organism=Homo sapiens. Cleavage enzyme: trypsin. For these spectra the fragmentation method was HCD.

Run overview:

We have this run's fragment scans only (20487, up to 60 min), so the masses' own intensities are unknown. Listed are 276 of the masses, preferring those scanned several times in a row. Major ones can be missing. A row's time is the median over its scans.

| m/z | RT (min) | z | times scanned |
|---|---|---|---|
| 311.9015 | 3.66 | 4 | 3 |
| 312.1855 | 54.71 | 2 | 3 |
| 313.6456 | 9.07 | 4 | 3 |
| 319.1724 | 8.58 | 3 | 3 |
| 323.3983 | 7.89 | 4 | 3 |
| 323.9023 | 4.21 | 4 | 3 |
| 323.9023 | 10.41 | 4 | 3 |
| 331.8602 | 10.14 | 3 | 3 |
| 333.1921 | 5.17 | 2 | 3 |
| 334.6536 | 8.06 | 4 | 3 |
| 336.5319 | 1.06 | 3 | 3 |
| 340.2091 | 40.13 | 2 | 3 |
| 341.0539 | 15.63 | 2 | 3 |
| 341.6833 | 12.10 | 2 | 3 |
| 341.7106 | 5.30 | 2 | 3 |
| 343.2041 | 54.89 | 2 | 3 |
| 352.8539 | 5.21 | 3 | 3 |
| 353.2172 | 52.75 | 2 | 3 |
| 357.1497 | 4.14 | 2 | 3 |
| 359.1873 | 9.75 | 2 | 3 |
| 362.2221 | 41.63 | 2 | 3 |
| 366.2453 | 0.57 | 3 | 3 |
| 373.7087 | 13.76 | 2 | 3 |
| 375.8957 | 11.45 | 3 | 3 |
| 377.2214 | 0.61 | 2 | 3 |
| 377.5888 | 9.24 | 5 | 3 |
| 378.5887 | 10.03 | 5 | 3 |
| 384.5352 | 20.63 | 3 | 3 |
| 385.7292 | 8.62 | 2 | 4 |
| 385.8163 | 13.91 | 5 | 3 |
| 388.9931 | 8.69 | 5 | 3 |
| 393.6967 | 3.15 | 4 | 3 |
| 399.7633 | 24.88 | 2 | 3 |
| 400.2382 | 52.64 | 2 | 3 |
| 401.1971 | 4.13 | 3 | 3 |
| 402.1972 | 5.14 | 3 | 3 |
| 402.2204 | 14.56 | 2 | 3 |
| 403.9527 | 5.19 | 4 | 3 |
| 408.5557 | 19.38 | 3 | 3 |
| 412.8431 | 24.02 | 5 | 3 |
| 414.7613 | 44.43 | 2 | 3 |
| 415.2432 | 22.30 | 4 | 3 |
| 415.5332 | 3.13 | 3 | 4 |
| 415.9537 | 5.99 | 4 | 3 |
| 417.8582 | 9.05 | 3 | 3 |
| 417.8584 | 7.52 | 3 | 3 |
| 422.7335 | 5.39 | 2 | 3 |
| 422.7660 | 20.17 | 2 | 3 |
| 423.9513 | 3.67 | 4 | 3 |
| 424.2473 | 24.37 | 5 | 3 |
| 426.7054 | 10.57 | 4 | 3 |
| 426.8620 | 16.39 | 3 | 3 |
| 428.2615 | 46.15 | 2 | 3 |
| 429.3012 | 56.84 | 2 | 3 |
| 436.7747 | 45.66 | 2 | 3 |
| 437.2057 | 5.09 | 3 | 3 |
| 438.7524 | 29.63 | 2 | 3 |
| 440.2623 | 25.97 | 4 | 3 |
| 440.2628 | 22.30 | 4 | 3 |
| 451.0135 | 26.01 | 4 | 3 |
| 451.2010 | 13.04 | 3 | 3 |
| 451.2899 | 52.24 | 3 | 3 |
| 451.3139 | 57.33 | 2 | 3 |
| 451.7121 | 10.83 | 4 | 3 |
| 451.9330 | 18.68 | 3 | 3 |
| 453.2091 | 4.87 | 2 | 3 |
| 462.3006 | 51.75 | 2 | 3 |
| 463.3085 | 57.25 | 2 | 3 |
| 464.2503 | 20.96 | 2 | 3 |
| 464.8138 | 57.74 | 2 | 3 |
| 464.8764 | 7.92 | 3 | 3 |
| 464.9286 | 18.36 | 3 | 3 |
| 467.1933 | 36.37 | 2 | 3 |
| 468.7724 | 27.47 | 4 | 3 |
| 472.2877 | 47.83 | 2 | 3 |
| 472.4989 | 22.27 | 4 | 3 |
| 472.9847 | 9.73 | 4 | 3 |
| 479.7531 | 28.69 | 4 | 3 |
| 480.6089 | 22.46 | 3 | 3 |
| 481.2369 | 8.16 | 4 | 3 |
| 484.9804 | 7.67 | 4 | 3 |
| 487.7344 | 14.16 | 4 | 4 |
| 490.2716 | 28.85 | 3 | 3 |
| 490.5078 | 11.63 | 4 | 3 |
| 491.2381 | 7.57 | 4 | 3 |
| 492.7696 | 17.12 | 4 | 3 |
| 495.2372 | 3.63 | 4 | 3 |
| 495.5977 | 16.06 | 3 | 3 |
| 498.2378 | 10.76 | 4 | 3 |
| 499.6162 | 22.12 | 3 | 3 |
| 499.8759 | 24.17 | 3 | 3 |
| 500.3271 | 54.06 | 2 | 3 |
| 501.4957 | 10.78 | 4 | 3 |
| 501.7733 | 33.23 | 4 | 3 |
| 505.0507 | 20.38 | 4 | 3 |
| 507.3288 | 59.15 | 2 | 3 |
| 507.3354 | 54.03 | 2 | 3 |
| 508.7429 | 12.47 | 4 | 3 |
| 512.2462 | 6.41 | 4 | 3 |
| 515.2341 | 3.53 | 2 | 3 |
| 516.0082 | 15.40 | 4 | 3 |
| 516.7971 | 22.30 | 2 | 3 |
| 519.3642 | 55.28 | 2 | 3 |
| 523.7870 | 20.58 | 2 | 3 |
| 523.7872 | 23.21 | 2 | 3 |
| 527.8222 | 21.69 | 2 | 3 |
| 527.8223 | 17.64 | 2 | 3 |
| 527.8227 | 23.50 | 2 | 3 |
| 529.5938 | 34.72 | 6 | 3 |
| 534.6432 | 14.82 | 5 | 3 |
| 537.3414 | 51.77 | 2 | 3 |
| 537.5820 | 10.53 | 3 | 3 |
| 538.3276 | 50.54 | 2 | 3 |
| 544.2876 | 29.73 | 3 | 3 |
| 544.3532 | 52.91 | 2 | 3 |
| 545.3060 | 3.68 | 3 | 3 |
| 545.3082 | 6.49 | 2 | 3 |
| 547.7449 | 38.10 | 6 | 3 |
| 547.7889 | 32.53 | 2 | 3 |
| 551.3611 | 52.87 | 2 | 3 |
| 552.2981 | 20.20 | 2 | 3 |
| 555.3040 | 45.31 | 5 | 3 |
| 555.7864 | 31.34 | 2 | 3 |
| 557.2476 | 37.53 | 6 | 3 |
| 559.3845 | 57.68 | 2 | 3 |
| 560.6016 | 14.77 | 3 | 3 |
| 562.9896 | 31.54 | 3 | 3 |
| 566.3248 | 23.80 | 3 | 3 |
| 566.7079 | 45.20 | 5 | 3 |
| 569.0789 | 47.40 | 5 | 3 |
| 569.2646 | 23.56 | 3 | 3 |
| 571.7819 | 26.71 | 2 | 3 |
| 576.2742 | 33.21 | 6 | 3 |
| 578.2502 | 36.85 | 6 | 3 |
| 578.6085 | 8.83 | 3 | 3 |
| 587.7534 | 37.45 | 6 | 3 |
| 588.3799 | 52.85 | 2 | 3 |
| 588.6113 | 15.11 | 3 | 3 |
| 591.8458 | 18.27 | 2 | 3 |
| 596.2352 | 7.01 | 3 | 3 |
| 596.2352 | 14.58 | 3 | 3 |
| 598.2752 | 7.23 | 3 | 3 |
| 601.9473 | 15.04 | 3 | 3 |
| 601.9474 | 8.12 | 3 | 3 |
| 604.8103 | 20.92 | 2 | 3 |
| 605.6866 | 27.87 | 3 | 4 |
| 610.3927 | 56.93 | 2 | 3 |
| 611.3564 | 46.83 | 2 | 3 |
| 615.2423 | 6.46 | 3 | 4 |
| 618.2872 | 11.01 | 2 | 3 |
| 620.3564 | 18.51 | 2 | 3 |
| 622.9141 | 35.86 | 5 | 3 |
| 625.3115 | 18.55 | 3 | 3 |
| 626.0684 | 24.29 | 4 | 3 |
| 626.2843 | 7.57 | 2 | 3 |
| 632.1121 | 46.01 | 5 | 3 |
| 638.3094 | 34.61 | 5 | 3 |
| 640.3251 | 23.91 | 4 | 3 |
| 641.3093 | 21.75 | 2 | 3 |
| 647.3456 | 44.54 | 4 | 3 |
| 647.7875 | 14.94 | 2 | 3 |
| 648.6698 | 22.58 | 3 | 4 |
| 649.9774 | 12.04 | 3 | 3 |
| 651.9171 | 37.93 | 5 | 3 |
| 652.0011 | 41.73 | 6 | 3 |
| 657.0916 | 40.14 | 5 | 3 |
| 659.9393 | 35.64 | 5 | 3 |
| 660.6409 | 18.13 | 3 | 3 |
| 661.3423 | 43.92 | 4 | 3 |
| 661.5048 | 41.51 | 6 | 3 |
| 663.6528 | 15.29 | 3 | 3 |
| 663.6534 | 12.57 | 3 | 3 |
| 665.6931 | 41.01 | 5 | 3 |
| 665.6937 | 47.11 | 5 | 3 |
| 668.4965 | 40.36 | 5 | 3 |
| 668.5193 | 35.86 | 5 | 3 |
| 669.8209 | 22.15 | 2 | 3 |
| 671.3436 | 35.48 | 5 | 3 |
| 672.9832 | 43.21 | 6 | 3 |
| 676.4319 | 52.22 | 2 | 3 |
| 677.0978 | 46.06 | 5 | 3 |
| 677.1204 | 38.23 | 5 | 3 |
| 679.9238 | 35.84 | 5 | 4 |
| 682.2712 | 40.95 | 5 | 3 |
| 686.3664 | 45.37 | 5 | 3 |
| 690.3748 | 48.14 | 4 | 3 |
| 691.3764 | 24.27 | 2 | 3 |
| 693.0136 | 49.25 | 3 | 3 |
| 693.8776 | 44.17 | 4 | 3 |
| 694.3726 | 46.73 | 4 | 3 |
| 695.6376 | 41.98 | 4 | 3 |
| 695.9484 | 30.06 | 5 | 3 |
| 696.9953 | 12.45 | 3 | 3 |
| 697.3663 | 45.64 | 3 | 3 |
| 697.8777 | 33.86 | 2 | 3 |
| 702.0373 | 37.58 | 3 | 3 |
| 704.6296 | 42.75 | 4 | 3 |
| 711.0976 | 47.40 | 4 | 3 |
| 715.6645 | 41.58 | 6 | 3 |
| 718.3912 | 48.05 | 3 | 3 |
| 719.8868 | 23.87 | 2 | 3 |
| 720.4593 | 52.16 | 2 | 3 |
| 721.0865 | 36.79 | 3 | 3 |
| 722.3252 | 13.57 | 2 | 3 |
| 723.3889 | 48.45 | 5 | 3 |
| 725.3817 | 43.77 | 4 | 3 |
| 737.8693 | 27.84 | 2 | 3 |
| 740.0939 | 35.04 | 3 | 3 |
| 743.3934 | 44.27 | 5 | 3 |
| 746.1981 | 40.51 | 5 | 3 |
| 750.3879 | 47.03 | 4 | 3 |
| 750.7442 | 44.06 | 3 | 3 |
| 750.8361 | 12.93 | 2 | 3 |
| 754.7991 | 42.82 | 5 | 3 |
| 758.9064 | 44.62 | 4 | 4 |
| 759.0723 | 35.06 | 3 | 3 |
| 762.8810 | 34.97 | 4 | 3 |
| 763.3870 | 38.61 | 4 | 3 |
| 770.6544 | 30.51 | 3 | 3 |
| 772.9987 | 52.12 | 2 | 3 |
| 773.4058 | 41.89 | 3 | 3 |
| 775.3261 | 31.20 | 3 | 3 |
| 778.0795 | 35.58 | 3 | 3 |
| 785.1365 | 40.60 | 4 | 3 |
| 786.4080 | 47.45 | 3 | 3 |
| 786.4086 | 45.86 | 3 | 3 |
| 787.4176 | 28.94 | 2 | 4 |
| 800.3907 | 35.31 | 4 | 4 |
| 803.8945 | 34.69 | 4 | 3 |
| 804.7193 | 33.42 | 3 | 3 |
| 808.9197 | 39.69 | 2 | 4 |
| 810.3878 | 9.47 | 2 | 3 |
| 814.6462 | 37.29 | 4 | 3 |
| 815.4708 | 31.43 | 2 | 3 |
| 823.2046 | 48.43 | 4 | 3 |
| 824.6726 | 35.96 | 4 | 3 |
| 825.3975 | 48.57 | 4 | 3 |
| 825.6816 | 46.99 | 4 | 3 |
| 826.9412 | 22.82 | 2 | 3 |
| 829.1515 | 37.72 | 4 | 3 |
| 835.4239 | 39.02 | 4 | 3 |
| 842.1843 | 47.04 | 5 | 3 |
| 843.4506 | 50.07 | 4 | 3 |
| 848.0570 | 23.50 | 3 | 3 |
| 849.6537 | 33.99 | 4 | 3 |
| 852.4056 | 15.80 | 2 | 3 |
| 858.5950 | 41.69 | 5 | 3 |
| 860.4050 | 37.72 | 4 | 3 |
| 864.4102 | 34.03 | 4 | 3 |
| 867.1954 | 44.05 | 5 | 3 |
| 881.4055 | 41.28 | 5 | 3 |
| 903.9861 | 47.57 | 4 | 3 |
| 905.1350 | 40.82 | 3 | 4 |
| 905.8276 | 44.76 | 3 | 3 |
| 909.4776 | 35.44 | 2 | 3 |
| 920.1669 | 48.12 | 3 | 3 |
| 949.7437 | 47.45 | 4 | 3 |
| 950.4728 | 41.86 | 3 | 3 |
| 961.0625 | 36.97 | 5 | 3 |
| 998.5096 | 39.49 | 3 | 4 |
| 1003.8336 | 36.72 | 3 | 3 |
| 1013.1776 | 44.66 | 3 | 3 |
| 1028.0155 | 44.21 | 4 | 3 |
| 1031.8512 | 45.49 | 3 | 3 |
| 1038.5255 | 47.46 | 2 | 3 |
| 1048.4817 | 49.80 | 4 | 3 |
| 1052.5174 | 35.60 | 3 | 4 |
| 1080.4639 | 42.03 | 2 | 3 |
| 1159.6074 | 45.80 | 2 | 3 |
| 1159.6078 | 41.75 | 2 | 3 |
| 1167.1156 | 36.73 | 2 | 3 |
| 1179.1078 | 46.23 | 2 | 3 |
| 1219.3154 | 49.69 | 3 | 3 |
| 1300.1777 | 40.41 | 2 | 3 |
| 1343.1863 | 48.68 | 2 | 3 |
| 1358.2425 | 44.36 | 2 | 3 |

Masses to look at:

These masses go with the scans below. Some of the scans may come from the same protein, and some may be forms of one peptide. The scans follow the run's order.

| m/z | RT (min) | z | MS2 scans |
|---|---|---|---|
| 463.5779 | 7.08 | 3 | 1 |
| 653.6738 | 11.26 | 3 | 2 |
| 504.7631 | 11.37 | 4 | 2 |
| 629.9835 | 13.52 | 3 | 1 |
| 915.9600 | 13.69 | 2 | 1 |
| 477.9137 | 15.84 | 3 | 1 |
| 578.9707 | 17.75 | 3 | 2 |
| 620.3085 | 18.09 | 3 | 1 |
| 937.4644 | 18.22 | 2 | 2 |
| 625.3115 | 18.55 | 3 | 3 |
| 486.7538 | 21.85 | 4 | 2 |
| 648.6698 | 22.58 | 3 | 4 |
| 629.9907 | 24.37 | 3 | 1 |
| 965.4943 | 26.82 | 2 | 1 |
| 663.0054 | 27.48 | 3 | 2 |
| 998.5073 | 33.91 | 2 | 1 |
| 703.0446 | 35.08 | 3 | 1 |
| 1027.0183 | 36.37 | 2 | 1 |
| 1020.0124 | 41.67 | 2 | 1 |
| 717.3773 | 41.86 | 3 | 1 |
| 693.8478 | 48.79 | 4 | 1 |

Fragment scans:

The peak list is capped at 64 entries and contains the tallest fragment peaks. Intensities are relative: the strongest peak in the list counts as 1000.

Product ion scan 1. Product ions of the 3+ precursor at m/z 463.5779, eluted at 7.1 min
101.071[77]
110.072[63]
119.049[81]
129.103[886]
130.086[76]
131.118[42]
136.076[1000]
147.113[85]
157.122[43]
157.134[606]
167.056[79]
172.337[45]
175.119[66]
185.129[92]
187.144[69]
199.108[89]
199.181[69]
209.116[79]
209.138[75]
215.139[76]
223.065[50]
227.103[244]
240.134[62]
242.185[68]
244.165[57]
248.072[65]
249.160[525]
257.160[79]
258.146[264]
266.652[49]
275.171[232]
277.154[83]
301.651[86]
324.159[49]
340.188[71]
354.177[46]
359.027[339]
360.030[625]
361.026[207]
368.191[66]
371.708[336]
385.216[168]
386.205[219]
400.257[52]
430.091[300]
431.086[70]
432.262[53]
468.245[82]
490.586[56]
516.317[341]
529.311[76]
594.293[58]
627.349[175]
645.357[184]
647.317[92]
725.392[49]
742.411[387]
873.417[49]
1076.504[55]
Best match: ALKSC[Carbamidomethyl]SPELQQK, 0.99
Source protein: Carbonyl reductase [NADPH] 1 (CBR1, P16152)
Peak identities:
Q immonium	101.071
y1-H2O	129.103
y1-NH3	130.086
y1	147.113
a2	157.134
b2	185.129
y2-H2O	257.160
y2-NH3	258.146
y2	275.171
b6²⁺	324.159
int. PEL	340.188
y6²⁺	371.708
y3-NH3	386.205
b4	400.257
int. PELQ	468.245
y4	516.317
y10-NH3²⁺	594.293
y5-H2O	627.349
y5	645.357
b6	647.317
y6-NH3	725.392
y6	742.411
b8	873.417
y9	1076.504

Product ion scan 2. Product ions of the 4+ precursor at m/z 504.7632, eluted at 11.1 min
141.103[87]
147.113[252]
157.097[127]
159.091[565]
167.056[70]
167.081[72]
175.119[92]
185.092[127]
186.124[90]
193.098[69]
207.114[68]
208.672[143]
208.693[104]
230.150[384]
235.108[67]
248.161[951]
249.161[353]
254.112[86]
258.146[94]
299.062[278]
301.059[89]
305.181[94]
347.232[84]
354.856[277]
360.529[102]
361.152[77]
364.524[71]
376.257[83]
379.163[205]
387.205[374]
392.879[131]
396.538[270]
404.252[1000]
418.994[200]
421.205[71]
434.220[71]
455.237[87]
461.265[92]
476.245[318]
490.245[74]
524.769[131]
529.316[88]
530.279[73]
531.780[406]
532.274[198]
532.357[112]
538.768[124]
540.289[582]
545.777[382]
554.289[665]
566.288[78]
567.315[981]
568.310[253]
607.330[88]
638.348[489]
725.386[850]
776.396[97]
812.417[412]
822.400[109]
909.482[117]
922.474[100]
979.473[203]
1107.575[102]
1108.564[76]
Best match: [Carbamidomethyl]-KGVHQKEGWPSSAYGVTK, 0.30 / K[Carbamidomethyl]GVHQKEGWPSSAYGVTK, 0.30 / KGVH[Carbamidomethyl]QKEGWPSSAYGVTK, 0.10
Source protein: Carbonyl reductase [NADPH] 1 (CBR1, P16152), if the peptide is right
Peak identities (best match):
y1	147.113
int. GV	157.097
W immonium	159.091
int. PS-H2O	167.081
int. PS	185.092
b1	186.124
int. AY-CO	207.114
y2-H2O	230.150
int. AY	235.108
y2	248.161
int. KE	258.146
y3	347.232
int. SAYG	379.163
y4	404.252
y9²⁺	455.237
b4-H2O	461.265
b9-NH3²⁺	545.777
b9²⁺	554.289
y5	567.315
b5	607.330
y6	638.348
y7	725.386
y8	812.417
b9	1107.575

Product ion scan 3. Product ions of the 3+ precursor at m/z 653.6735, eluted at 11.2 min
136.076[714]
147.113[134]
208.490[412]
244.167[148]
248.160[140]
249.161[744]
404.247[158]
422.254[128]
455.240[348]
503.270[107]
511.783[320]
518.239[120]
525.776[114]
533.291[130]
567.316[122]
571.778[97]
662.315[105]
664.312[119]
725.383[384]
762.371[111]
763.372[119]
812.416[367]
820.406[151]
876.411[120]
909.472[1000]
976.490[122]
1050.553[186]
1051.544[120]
Best match: KGVHQKEGWPSSAYGVTK, 0.90
Source protein: Carbonyl reductase [NADPH] 1 (CBR1, P16152)
Peak identities:
Y immonium	136.076
y1	147.113
y2	248.160
y4	404.247
b4	422.254
y9²⁺	455.240
b9²⁺	525.776
b5-NH3	533.291
y5	567.316
y7	725.383
y8	812.416
y9	909.472
b9	1050.553

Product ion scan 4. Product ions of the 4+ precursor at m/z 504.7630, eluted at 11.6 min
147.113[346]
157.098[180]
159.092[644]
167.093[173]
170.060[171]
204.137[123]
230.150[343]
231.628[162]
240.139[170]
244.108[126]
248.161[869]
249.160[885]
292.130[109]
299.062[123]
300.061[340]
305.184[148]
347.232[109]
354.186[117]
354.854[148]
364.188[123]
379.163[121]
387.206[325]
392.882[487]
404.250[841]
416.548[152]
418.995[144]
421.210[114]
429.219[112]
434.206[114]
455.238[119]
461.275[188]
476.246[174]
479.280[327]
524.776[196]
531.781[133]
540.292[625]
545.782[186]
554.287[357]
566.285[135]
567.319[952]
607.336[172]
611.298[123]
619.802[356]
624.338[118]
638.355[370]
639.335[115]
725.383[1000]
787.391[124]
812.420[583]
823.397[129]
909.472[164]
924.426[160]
Compared with scan 3, this peptide measures about 57.02 Da heavier. Shared peaks include that scan's y1, y2, y4, y5, y7, y8, y9 and y9²⁺. Moved by the same mass, divided by the ion's charge: scan 3's b4 to 479.280, b9²⁺ to 554.287.
Best match: [Carbamidomethyl]-KGVHQKEGWPSSAYGVTK, 0.55 / K[Carbamidomethyl]GVHQKEGWPSSAYGVTK, 0.10 / KGVH[Carbamidomethyl]QKEGWPSSAYGVTK, 0.10
Source protein: Carbonyl reductase [NADPH] 1 (CBR1, P16152), if the peptide is right
Peak identities (best match):
y1	147.113
int. GV	157.098
W immonium	159.092
y2-H2O	230.150
b4-NH3²⁺	231.628
b4²⁺	240.139
int. GW	244.108
y2	248.161
int. AYG	292.130
y3	347.232
y7-H2O²⁺	354.186
int. SAYG	379.163
y4	404.250
int. YGVT	421.210
y9²⁺	455.238
b4	479.280
b9-NH3²⁺	545.782
b9²⁺	554.287
y5	567.319
b5	607.336
y6	638.355
y7	725.383
y8	812.420
y9	909.472

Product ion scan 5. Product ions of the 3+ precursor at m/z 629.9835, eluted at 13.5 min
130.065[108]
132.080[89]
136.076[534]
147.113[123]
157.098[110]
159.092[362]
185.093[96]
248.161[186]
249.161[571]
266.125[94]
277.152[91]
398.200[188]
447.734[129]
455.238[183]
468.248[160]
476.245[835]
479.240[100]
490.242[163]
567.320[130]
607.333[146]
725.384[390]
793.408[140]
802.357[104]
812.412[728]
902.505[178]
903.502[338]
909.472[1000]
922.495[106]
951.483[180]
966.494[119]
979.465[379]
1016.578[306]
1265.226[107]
Best match: GVH[Carbamidomethyl]QKEGWPSSAYGVTK, 0.35 / [Carbamidomethyl]-GVHQKEGWPSSAYGVTK, 0.30 / GVHQK[Carbamidomethyl]EGWPSSAYGVTK, 0.05
Source protein: Carbonyl reductase [NADPH] 1 (CBR1, P16152), if the peptide is right
Peak identities (best match):
Y immonium	136.076
y1	147.113
b2	157.098
W immonium	159.092
int. PS	185.093
y2	248.161
y8-NH3²⁺	398.200
y9²⁺	455.238
b4	479.240
b8²⁺	490.242
y5	567.320
b5	607.333
y7	725.384
b7	793.408
y8	812.412
y9	909.472
a8	951.483
b8	979.465

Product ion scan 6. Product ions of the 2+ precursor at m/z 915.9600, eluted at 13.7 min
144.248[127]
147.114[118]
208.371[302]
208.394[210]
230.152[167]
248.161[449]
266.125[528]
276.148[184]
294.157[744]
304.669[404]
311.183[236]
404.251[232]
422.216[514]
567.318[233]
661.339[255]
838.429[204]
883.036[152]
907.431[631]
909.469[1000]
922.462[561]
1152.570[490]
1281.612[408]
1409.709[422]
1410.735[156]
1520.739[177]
Against scan 3, this peptide measures about 128.09 Da lighter. Recurring here: scan 3's y1, y2, y4, y5 and y9. Moved by the same mass: scan 3's b4 to 294.157 (b3 here), b9 to 922.462 (b8 here).
Best match: GVHQKEGWPSSAYGVTK, 0.99
Source protein: Carbonyl reductase [NADPH] 1 (CBR1, P16152)
Peak identities:
y1	147.114
y2-H2O	230.152
y2	248.161
int. HQ	266.125
b3-H2O	276.148
b3	294.157
y4	404.251
b4	422.216
y5	567.318
b6-H2O	661.339
y9	909.469
b8	922.462
y11	1152.570
y12	1281.612
y13	1409.709
y14-NH3	1520.739

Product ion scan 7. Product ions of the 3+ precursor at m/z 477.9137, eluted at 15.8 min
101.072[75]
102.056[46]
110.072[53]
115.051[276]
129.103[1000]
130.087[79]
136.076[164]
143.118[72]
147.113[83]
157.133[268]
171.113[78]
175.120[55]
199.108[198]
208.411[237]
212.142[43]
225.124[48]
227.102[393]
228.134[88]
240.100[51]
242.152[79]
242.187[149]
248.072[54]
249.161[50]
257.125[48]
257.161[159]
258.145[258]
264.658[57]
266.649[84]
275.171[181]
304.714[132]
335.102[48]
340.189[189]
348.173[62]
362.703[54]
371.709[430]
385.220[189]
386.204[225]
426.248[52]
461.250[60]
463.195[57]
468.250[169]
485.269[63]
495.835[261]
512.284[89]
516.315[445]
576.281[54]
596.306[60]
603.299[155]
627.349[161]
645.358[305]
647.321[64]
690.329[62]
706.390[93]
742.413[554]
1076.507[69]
Relative to scan 1, this peptide measures about 43.01 Da heavier. The peaks in common include that scan's y1, y2, y4, y5, y6, y6²⁺ and y9. Moved by the same mass: that scan's b2 to 228.134, b6 to 690.329.
Best match: [Carbamyl]-ALKSC[Carbamidomethyl]SPELQQK, 0.90
Source protein: Carbonyl reductase [NADPH] 1 (CBR1, P16152)
Peak identities:
Q immonium	101.072
E immonium	102.056
b1	115.051
y1-H2O	129.103
y1-NH3	130.087
y1	147.113
int. PE-CO	199.108
int. PE	227.102
b2	228.134
int. LQ	242.152
int. LK	242.187
int. SC[Carbamidomethyl]	248.072
int. QQ	257.125
y2-H2O	257.161
y2-NH3	258.145
y2	275.171
int. SC[Carbamidomethyl]S	335.102
int. PEL	340.189
y6-H2O²⁺	362.703
y6²⁺	371.709
y3-H2O	385.220
y3-NH3	386.204
int. KSC[Carbamidomethyl]S	463.195
y4	516.315
int. PELQQ	596.306
b5	603.299
y5-H2O	627.349
y5	645.358
b6	690.329
y6	742.413
y9	1076.507

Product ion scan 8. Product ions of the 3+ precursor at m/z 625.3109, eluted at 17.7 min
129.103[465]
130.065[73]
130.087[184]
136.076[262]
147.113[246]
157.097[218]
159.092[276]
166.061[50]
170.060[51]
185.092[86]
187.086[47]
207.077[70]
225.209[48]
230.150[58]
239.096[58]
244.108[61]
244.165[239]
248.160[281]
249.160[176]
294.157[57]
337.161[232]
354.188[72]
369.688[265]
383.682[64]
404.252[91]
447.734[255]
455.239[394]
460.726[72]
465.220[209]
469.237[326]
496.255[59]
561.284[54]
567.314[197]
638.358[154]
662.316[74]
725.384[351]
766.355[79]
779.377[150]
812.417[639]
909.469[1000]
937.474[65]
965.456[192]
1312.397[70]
Against scan 6, the neutral mass is about 43.01 Da heavier. Recurring here: that scan's y1, y2, y4, y5 and y9. Shifted by that mass: scan 6's b3 to 337.161, b4 to 465.220, b8 to 965.456.
Best match: [Carbamyl]-GVHQKEGWPSSAYGVTK, 0.80 / GVHQK[Carbamyl]EGWPSSAYGVTK, 0.05
Source protein: Carbonyl reductase [NADPH] 1 (CBR1, P16152)
Peak identities (best match):
y1-H2O	129.103
y1-NH3	130.087
Y immonium	136.076
y1	147.113
int. GV	157.097
W immonium	159.092
int. PS	185.092
y2-H2O	230.150
int. GW	244.108
y2	248.160
b3	337.161
y7-H2O²⁺	354.188
y4	404.252
y9²⁺	455.239
b4	465.220
y5	567.314
y6	638.358
y7	725.384
b7	779.377
y8	812.417
y9	909.469
b8	965.456

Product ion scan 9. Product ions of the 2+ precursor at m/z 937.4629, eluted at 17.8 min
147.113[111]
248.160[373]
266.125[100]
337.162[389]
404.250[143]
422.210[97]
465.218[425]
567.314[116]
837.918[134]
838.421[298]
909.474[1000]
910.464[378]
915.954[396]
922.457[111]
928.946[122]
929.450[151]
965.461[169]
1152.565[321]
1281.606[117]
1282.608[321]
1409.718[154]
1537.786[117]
Compared with scan 6, the neutral mass is about 43.01 Da heavier. Shared peaks include scan 6's y1, y2, y4, y5, y9, y11, y12 and y13. Shifted by that mass: scan 6's b3 to 337.162, b4 to 465.218, b8 to 965.461.
Best match: [Carbamyl]-GVHQKEGWPSSAYGVTK, 0.85
Source protein: Carbonyl reductase [NADPH] 1 (CBR1, P16152)
Peak identities:
y1	147.113
y2	248.160
int. HQ	266.125
b3	337.162
y4	404.250
b4	465.218
y5	567.314
y15²⁺	837.918
y9	909.474
prec-NH3²⁺	928.946
prec-NH3²⁺ isotope	929.450
b8	965.461
y11	1152.565
y12	1281.606
y13	1409.718
y14	1537.786

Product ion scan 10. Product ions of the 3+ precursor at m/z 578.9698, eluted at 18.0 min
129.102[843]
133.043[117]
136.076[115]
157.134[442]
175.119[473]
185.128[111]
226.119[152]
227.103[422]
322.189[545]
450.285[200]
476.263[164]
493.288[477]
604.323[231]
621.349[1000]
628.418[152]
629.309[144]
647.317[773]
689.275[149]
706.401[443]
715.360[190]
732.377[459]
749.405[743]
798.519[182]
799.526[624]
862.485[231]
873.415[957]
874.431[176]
Compared with scan 1, the neutral mass is about 346.18 Da heavier. The peaks in common include that scan's b2, b6 and b8. Moved by the same mass: scan 1's y1 to 493.288 (y3 here), y2 to 621.349 (y4 here), y4 to 862.485 (y6 here).
Best match: ALKSC[Carbamidomethyl]SPELQQK[Carbamyl]FR, 0.90
Source protein: Carbonyl reductase [NADPH] 1 (CBR1, P16152)
Peak identities:
C(cam) immonium	133.043
a2	157.134
y1	175.119
b2	185.128
int. PE	227.103
y2	322.189
y3-NH3	476.263
y3	493.288
y4-NH3	604.323
y4	621.349
b6-H2O	629.309
b6	647.317
y5-NH3	732.377
y5	749.405
y6	862.485
b8	873.415

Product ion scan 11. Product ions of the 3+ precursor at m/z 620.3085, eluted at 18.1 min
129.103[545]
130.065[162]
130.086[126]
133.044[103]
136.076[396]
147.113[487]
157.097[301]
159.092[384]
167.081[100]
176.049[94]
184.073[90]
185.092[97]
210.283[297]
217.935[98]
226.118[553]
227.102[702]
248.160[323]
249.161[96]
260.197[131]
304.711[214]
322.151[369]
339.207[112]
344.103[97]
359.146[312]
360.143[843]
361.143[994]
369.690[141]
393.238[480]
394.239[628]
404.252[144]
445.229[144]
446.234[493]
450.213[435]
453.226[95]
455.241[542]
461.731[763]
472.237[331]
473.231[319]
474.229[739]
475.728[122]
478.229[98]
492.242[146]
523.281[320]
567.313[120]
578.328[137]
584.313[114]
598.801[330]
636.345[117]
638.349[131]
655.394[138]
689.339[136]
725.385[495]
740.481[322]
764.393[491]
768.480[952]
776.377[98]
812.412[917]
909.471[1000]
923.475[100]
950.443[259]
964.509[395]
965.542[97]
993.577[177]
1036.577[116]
Relative to scan 6, this peptide measures about 28.00 Da heavier. Recurring here: that scan's y1, y2, y4, y5 and y9. Shifted by that mass: that scan's b3 to 322.151, b4 to 450.213, b8 to 950.443.
Best match: [Formyl]-GVHQKEGWPSSAYGVTK, 0.80
Source protein: Carbonyl reductase [NADPH] 1 (CBR1, P16152), if the peptide is right
Peak identities:
y1-H2O	129.103
y1-NH3	130.086
Y immonium	136.076
y1	147.113
a2	157.097
W immonium	159.092
b2-H2O	167.081
b2	185.092
y2	248.160
b3	322.151
y4	404.252
y9-H2O²⁺	446.234
b4	450.213
y9²⁺	455.241
b8²⁺	475.728
y5	567.313
y6	638.349
b6-H2O	689.339
y7	725.385
y8	812.412
y9	909.471
b8	950.443

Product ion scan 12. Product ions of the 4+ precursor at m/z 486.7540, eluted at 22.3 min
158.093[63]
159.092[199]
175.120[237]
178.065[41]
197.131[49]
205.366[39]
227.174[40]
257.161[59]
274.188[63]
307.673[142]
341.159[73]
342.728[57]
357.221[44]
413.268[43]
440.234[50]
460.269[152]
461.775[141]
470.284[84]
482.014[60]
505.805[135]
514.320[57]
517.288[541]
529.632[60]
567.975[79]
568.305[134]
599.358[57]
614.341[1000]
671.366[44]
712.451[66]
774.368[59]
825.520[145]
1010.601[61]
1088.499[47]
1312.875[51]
Best match: [Carbamidomethyl]-KGDKILLNAC[Carbamidomethyl]C[Carbamidomethyl]PGWVR, 0.45 / K[Carbamidomethyl]GDKILLNAC[Carbamidomethyl]C[Carbamidomethyl]PGWVR, 0.10 / KGDK[Carbamidomethyl]ILLNAC[Carbamidomethyl]C[Carbamidomethyl]PGWVR, 0.10 / KGD[Carbamidomethyl]KILLNAC[Carbamidomethyl]C[Carbamidomethyl]PGWVR, 0.05
Source protein: Carbonyl reductase [NADPH] 1 (CBR1, P16152), if the peptide is right
Peak identities (best match):
y1-NH3	158.093
W immonium	159.092
y1	175.120
int. IL	227.174
y2-NH3	257.161
y2	274.188
y5²⁺	307.673
int. PGW	341.159
b7²⁺	413.268
y3	460.269
b8-NH3²⁺	461.775
b8²⁺	470.284
b9²⁺	505.805
y4	517.288
b5	599.358
y5	614.341
y6	774.368
b7	825.520
b9	1010.601

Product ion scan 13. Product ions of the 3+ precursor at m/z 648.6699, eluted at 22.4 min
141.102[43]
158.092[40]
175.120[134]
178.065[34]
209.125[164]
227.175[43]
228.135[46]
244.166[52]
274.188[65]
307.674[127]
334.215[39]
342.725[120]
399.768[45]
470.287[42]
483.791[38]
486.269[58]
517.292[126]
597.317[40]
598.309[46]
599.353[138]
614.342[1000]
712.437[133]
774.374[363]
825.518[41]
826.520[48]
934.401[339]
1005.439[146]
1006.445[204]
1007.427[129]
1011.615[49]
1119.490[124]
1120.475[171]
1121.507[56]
Best match: [Carbamidomethyl]-KGDKILLNAC[Carbamidomethyl]C[Carbamidomethyl]PGWVR, 0.65
Source protein: Carbonyl reductase [NADPH] 1 (CBR1, P16152), if the peptide is right
Peak identities:
y1-NH3	158.092
y1	175.120
int. IL	227.175
int. LN	228.135
y2	274.188
y5²⁺	307.674
b8²⁺	470.287
b4	486.269
y4	517.292
y5-NH3	597.317
b5	599.353
y5	614.342
b6	712.437
y6	774.374
b7	825.518
y7	934.401
y8	1005.439
y9	1119.490

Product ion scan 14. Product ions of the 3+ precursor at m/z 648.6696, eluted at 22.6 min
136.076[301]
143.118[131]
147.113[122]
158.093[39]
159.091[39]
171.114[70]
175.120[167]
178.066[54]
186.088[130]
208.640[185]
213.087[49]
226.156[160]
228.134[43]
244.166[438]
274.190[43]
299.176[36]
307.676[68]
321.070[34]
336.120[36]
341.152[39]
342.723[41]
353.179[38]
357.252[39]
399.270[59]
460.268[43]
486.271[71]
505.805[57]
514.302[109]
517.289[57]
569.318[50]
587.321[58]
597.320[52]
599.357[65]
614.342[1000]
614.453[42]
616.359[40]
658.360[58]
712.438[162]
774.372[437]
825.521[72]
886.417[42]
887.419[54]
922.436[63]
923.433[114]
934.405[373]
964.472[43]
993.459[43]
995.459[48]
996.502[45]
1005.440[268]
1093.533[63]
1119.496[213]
Best match: [Carbamidomethyl]-KGDKILLNAC[Carbamidomethyl]C[Carbamidomethyl]PGWVR, 0.65 / K[Carbamidomethyl]GDKILLNAC[Carbamidomethyl]C[Carbamidomethyl]PGWVR, 0.05
Source protein: Carbonyl reductase [NADPH] 1 (CBR1, P16152), if the peptide is right
Peak identities (best match):
y1-NH3	158.093
W immonium	159.091
y1	175.120
int. NA	186.088
int. LN	228.134
y2	274.190
y5²⁺	307.676
int. C[Carbamidomethyl]C[Carbamidomethyl]	321.070
y3	460.268
b4	486.271
b9²⁺	505.805
y4	517.289
y5-NH3	597.320
b5	599.357
y5	614.342
b6	712.438
y6	774.372
b7	825.521
y7	934.405
y8	1005.440
y9	1119.496

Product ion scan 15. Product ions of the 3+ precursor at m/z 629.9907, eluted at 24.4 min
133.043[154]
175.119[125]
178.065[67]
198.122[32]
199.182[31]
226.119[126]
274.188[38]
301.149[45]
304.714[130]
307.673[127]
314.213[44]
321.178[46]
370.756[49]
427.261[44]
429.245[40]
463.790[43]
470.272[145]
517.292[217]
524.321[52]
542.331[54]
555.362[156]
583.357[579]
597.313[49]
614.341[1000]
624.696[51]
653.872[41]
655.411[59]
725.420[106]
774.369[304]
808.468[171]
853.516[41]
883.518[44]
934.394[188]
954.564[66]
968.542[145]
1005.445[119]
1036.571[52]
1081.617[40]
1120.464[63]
Best match: KGDKILLN[Deamidated]AC[Carbamidomethyl]C[Carbamidomethyl]PGWVR, 0.99
Source protein: Carbonyl reductase [NADPH] 1 (CBR1, P16152)
Peak identities:
C(cam) immonium	133.043
y1	175.119
y2	274.188
b3	301.149
y5²⁺	307.673
b4	429.245
y4	517.292
b5-H2O	524.321
b5	542.331
y5-NH3	597.313
y5	614.341
b6	655.411
y6	774.369
b8	883.518
y7	934.394
b9	954.564
y8	1005.445
y9	1120.464

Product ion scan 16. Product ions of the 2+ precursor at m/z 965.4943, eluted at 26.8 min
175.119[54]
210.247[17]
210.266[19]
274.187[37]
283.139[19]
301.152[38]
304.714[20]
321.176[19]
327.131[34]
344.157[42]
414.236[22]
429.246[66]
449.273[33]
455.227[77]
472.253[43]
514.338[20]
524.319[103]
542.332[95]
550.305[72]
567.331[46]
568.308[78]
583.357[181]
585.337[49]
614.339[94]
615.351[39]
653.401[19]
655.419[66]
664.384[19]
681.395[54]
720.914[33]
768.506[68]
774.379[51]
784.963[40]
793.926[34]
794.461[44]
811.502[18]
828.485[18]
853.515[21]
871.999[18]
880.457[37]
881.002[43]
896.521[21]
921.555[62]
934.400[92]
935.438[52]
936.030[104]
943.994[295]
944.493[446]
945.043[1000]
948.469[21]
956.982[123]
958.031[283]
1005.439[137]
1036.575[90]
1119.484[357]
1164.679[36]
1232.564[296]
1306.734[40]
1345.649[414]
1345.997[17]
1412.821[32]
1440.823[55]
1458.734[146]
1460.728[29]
Against scan 15, the neutral mass is about 42.02 Da heavier. The peaks in common include scan 15's y1, y2, y5, y6, y7 and y8.
Best match: K[Carbamyl]GDKILLNAC[Carbamidomethyl]C[Carbamidomethyl]PGWVR, 0.70 / [Carbamyl]-KGDKILLNAC[Carbamidomethyl]C[Carbamidomethyl]PGWVR, 0.15
Source protein: Carbonyl reductase [NADPH] 1 (CBR1, P16152)
Peak identities (best match):
y1	175.119
y2	274.187
int. GDK	301.152
b3-NH3	327.131
b3	344.157
int. GDKI	414.236
b4-NH3	455.227
b4	472.253
b5-H2O	567.331
b5-NH3	568.308
b5	585.337
y5	614.339
b6-NH3	681.395
y6	774.379
y13²⁺	793.926
b7	811.502
y7	934.400
prec-NH3²⁺	956.982
y8	1005.439
y9	1119.484
y10	1232.564
y11	1345.649
y12	1458.734

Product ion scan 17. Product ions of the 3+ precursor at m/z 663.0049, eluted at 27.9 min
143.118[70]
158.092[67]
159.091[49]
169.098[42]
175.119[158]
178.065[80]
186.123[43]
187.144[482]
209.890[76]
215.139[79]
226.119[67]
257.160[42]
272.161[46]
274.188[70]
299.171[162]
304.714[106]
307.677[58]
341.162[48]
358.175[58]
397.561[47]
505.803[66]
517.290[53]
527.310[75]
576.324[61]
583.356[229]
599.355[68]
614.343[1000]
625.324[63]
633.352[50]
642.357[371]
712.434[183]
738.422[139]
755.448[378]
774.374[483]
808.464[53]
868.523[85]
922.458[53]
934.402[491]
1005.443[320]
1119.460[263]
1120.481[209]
Relative to scan 15, the neutral mass is about 99.04 Da heavier. Shared peaks include that scan's y1, y2, y4, y5, y5²⁺, y6, y7 and y8.
Best match: KGDK[Succinyl]ILLNAC[Carbamidomethyl]C[Carbamidomethyl]PGWVR, 0.65 / K[Succinyl]GDKILLNAC[Carbamidomethyl]C[Carbamidomethyl]PGWVR, 0.20
Source protein: Carbonyl reductase [NADPH] 1 (CBR1, P16152)
Peak identities (best match):
y1-NH3	158.092
W immonium	159.091
b2-NH3	169.098
y1	175.119
b2	186.123
y2-NH3	257.160
y2	274.188
int. LNA	299.171
y5²⁺	307.677
int. PGW	341.162
y4	517.290
b9²⁺	527.310
y5	614.343
b5-NH3	625.324
b5	642.357
y6	774.374
b7	868.523
y7	934.402
y8	1005.443

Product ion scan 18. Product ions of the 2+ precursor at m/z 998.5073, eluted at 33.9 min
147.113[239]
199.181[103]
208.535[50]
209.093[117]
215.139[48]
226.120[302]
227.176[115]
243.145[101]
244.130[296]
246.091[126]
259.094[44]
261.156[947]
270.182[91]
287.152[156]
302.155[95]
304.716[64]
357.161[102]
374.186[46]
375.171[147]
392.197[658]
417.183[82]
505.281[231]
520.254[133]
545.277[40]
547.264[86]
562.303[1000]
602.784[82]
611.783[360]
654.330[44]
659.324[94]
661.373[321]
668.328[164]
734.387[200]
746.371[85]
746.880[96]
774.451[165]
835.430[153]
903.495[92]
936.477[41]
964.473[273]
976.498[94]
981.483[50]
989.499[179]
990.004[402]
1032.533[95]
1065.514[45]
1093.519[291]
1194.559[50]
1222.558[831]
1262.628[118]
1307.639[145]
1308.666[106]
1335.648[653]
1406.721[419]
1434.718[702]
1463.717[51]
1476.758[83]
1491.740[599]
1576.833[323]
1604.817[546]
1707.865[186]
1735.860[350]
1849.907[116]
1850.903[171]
Best match: FRSETITEEELVGLMNK, 0.99
Source protein: Carbonyl reductase [NADPH] 1 (CBR1, P16152)
Peak identities:
y1	147.113
int. TI	215.139
y2-H2O	243.145
y2-NH3	244.130
int. MN	246.091
int. EE	259.094
y2	261.156
int. LVG	270.182
b2-NH3	287.152
int. GLM	302.155
b3-NH3	374.186
y3-NH3	375.171
y3	392.197
y4	505.281
b4	520.254
y5-NH3	545.277
b9²⁺	547.264
y5	562.303
b10-H2O²⁺	602.784
b10²⁺	611.783
b11-H2O²⁺	659.324
y6	661.373
b11²⁺	668.328
b6	734.387
b13²⁺	746.371
y7	774.451
b7	835.430
y8	903.495
a8	936.477
b8	964.473
prec-H2O²⁺	989.499
prec-NH3²⁺	990.004
y9	1032.533
b9	1093.519
a10	1194.559
b10	1222.558
y11	1262.628
b11	1335.648
a12	1406.721
b12	1434.718
y13	1476.758
b13	1491.740
a14	1576.833
b14	1604.817
a15	1707.865
b15	1735.860
b16	1849.907
b16 isotope	1850.903

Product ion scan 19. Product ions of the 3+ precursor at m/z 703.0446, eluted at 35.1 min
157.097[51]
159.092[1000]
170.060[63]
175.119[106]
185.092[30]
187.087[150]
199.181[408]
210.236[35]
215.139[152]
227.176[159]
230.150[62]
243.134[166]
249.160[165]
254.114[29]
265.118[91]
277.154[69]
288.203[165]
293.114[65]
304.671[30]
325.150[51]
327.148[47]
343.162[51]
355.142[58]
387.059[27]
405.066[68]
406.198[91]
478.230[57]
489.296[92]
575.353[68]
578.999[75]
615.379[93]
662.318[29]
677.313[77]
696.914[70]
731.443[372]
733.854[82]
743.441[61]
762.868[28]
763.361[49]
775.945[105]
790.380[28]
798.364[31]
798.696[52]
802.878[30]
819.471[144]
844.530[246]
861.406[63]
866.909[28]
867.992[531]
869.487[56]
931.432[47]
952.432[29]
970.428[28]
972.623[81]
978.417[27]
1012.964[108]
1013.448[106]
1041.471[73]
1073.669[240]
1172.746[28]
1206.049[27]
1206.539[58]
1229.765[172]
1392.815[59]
Best match: EGWPSSAYGVTKIGVTVLSR, 0.99
Source protein: Carbonyl reductase [NADPH] 1 (CBR1, P16152)
Peak identities:
int. GV	157.097
W immonium	159.092
y1	175.119
int. PS	185.092
int. TK	230.150
int. PSSA	343.162
b3-H2O	355.142
y5	575.353
y17³⁺	578.999
y12²⁺	615.379
y13²⁺	696.914
y7	731.443
y15²⁺	775.945
y16²⁺	819.471
y8	844.530
y17²⁺	867.992
y9	972.623
y10	1073.669
y11	1172.746
y12	1229.765
y13	1392.815

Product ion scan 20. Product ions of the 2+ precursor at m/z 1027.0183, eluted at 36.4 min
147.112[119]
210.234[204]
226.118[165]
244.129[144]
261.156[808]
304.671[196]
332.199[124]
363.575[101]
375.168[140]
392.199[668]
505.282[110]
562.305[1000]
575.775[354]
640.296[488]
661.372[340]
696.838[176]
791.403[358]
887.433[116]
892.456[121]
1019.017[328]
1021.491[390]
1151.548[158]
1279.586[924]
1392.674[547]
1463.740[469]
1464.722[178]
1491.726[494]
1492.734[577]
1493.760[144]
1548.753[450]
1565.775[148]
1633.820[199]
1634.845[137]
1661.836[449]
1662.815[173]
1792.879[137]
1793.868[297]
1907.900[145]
Best match: FRSE[Carbamidomethyl]TITEEELVGLMNK, 0.45 / [Carbamidomethyl]-FRSETITEEELVGLMNK, 0.25
Source protein: Carbonyl reductase [NADPH] 1 (CBR1, P16152), if the peptide is right
Peak identities (best match):
y1	147.112
y2-NH3	244.129
y2	261.156
y3-NH3	375.168
y3	392.199
y4	505.282
y5	562.305
b9²⁺	575.775
b10²⁺	640.296
y6	661.372
b11²⁺	696.838
b6	791.403
b7	892.456
b8	1021.491
b10	1279.586
b11	1392.674
a12	1463.740
b12	1491.726
b12 isotope	1492.734
b13	1548.753
b14	1661.836
y14	1662.815
b15	1792.879

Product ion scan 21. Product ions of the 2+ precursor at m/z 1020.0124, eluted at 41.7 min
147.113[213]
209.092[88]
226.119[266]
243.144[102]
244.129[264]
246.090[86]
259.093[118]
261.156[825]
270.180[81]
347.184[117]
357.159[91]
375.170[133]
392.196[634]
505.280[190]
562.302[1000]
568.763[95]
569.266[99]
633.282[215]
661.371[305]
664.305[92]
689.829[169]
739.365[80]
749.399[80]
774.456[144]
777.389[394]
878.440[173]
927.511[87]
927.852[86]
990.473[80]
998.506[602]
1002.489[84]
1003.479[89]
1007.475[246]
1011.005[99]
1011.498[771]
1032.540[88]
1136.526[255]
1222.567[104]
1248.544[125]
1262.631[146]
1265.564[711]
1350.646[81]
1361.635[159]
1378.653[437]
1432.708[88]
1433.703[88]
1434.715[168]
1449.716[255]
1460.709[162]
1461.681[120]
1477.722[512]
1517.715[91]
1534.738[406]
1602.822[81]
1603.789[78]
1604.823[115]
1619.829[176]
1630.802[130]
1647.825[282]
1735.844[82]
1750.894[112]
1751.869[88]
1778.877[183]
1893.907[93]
Best match: [Carbamyl]-FRSETITEEELVGLMNK, 0.40
Source protein: Carbonyl reductase [NADPH] 1 (CBR1, P16152), if the peptide is right
Peak identities:
y1	147.113
y2-H2O	243.144
y2-NH3	244.129
int. MN	246.090
int. EE	259.093
y2	261.156
int. LVG	270.180
b2	347.184
y3-NH3	375.170
y3	392.196
y4	505.280
y5	562.302
b9²⁺	568.763
b9²⁺ isotope	569.266
b10²⁺	633.282
y6	661.371
b5	664.305
b11²⁺	689.829
b12²⁺	739.365
a6	749.399
y7	774.456
b6	777.389
b7	878.440
b8	1007.475
prec-H2O²⁺	1011.005
prec-NH3²⁺	1011.498
y9	1032.540
b9	1136.526
b10-NH3	1248.544
y11	1262.631
b10	1265.564
a11	1350.646
b11-NH3	1361.635
b11	1378.653
a12	1449.716
b12	1477.722
b13-NH3	1517.715
b13	1534.738
a14	1619.829
b14-NH3	1630.802
b14	1647.825
b15	1778.877

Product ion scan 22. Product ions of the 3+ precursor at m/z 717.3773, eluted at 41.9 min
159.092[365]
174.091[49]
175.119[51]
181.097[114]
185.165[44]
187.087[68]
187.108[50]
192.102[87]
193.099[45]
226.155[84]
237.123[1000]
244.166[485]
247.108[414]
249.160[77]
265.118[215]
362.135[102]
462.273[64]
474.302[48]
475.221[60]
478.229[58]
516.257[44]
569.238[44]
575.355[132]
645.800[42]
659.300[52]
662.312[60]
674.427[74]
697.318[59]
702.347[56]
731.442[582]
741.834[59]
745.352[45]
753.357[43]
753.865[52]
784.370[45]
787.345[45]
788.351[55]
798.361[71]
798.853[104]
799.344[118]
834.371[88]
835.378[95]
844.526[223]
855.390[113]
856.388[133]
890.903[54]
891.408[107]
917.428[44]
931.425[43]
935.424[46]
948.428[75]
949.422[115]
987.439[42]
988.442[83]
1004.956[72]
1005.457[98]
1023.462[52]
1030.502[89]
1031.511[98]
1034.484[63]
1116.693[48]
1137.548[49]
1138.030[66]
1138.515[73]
Best match: EGWPSSAYGVTK[Carbamyl]IGVTVLSR, 0.30 / [Carbamyl]-EGWPSSAYGVTKIGVTVLSR, 0.05
Source protein: Carbonyl reductase [NADPH] 1 (CBR1, P16152), if the peptide is right
Peak identities (best match):
W immonium	159.092
y1	175.119
y4	474.302
y5	575.355
y6	674.427
y7	731.442
y8	844.526
y10	1116.693

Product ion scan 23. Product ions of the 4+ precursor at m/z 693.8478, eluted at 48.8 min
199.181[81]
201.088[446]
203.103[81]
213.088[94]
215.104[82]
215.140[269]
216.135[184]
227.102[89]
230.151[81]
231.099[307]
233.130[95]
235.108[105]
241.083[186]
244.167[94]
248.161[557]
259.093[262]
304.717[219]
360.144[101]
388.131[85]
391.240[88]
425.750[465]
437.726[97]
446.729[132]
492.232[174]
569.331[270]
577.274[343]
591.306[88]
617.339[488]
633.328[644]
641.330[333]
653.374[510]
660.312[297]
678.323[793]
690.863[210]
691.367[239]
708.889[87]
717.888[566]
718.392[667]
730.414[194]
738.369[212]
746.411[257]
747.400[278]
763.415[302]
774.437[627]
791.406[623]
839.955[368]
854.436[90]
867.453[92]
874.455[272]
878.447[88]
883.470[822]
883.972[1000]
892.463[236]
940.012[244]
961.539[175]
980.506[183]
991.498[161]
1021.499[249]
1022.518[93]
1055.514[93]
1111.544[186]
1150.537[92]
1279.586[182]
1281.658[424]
Best match: FRSE[Carbamidomethyl]TITEEELVGLMNKFVEDTK, 0.35 / [Carbamidomethyl]-FRSETITEEELVGLMNKFVEDTK, 0.30
Source protein: Carbonyl reductase [NADPH] 1 (CBR1, P16152), if the peptide is right
Peak identities (best match):
y2-H2O	230.151
y2	248.161
int. TEE	360.144
b7-H2O²⁺	437.726
b7²⁺	446.729
y4	492.232
b4	577.274
y5	591.306
y11²⁺	641.330
b5-H2O	660.312
b5	678.323
y12²⁺	690.863
y12²⁺ isotope	691.367
y6	738.369
y13²⁺	747.400
a6	763.415
b6	791.406
y15-H2O²⁺	867.453
b7	892.463
y8	980.506
y17²⁺	991.498
b8	1021.499
y9	1111.544
b9	1150.537
b10	1279.586
y11	1281.658

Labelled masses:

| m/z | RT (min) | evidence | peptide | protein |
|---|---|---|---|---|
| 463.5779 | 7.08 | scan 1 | ALKSC[Carbamidomethyl]SPELQQK | CBR1 |
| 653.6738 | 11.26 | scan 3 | KGVHQKEGWPSSAYGVTK | CBR1 |
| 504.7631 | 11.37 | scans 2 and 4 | [Carbamidomethyl]-KGVHQKEGWPSSAYGVTK (uncertain) | CBR1, if the peptide is right |
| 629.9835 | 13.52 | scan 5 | GVH[Carbamidomethyl]QKEGWPSSAYGVTK (only a guess) | CBR1, if the peptide is right |
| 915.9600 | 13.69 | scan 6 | GVHQKEGWPSSAYGVTK | CBR1 |
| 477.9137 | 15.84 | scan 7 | [Carbamyl]-ALKSC[Carbamidomethyl]SPELQQK | CBR1 |
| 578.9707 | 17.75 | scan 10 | ALKSC[Carbamidomethyl]SPELQQK[Carbamyl]FR | CBR1 |
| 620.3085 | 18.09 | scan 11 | [Formyl]-GVHQKEGWPSSAYGVTK (uncertain) | CBR1, if the peptide is right |
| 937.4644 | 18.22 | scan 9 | [Carbamyl]-GVHQKEGWPSSAYGVTK | CBR1 |
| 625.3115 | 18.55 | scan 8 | [Carbamyl]-GVHQKEGWPSSAYGVTK (site uncertain) | CBR1 |
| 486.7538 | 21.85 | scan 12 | [Carbamidomethyl]-KGDKILLNAC[Carbamidomethyl]C[Carbamidomethyl]PGWVR (only a guess) | CBR1, if the peptide is right |
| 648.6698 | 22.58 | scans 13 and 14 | [Carbamidomethyl]-KGDKILLNAC[Carbamidomethyl]C[Carbamidomethyl]PGWVR (uncertain) | CBR1, if the peptide is right |
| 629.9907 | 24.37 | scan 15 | KGDKILLN[Deamidated]AC[Carbamidomethyl]C[Carbamidomethyl]PGWVR | CBR1 |
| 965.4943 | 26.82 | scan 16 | K[Carbamyl]GDKILLNAC[Carbamidomethyl]C[Carbamidomethyl]PGWVR (site uncertain) | CBR1 |
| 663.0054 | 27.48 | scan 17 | KGDK[Succinyl]ILLNAC[Carbamidomethyl]C[Carbamidomethyl]PGWVR (site uncertain) | CBR1 |
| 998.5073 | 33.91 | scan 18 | FRSETITEEELVGLMNK | CBR1 |
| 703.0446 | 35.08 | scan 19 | EGWPSSAYGVTKIGVTVLSR | CBR1 |
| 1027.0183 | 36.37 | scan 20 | FRSE[Carbamidomethyl]TITEEELVGLMNK (only a guess) | CBR1, if the peptide is right |
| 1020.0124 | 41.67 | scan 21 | [Carbamyl]-FRSETITEEELVGLMNK (only a guess) | CBR1, if the peptide is right |
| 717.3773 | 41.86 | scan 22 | EGWPSSAYGVTK[Carbamyl]IGVTVLSR (only a guess) | CBR1, if the peptide is right |
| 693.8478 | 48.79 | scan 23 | FRSE[Carbamidomethyl]TITEEELVGLMNKFVEDTK (only a guess) | CBR1, if the peptide is right |

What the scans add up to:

- Scans 1, 3, 6, 7, 8, 9, 10, 15, 16, 17, 18 and 19: 7 peptides of Carbonyl reductase [NADPH] 1 (CBR1, P16152). These scans cover residues 146-174, 181-206 and 217-232 of its 277 residues. Scans 2, 4, 5, 11, 12, 13, 14, 20, 21, 22 and 23 may belong here too.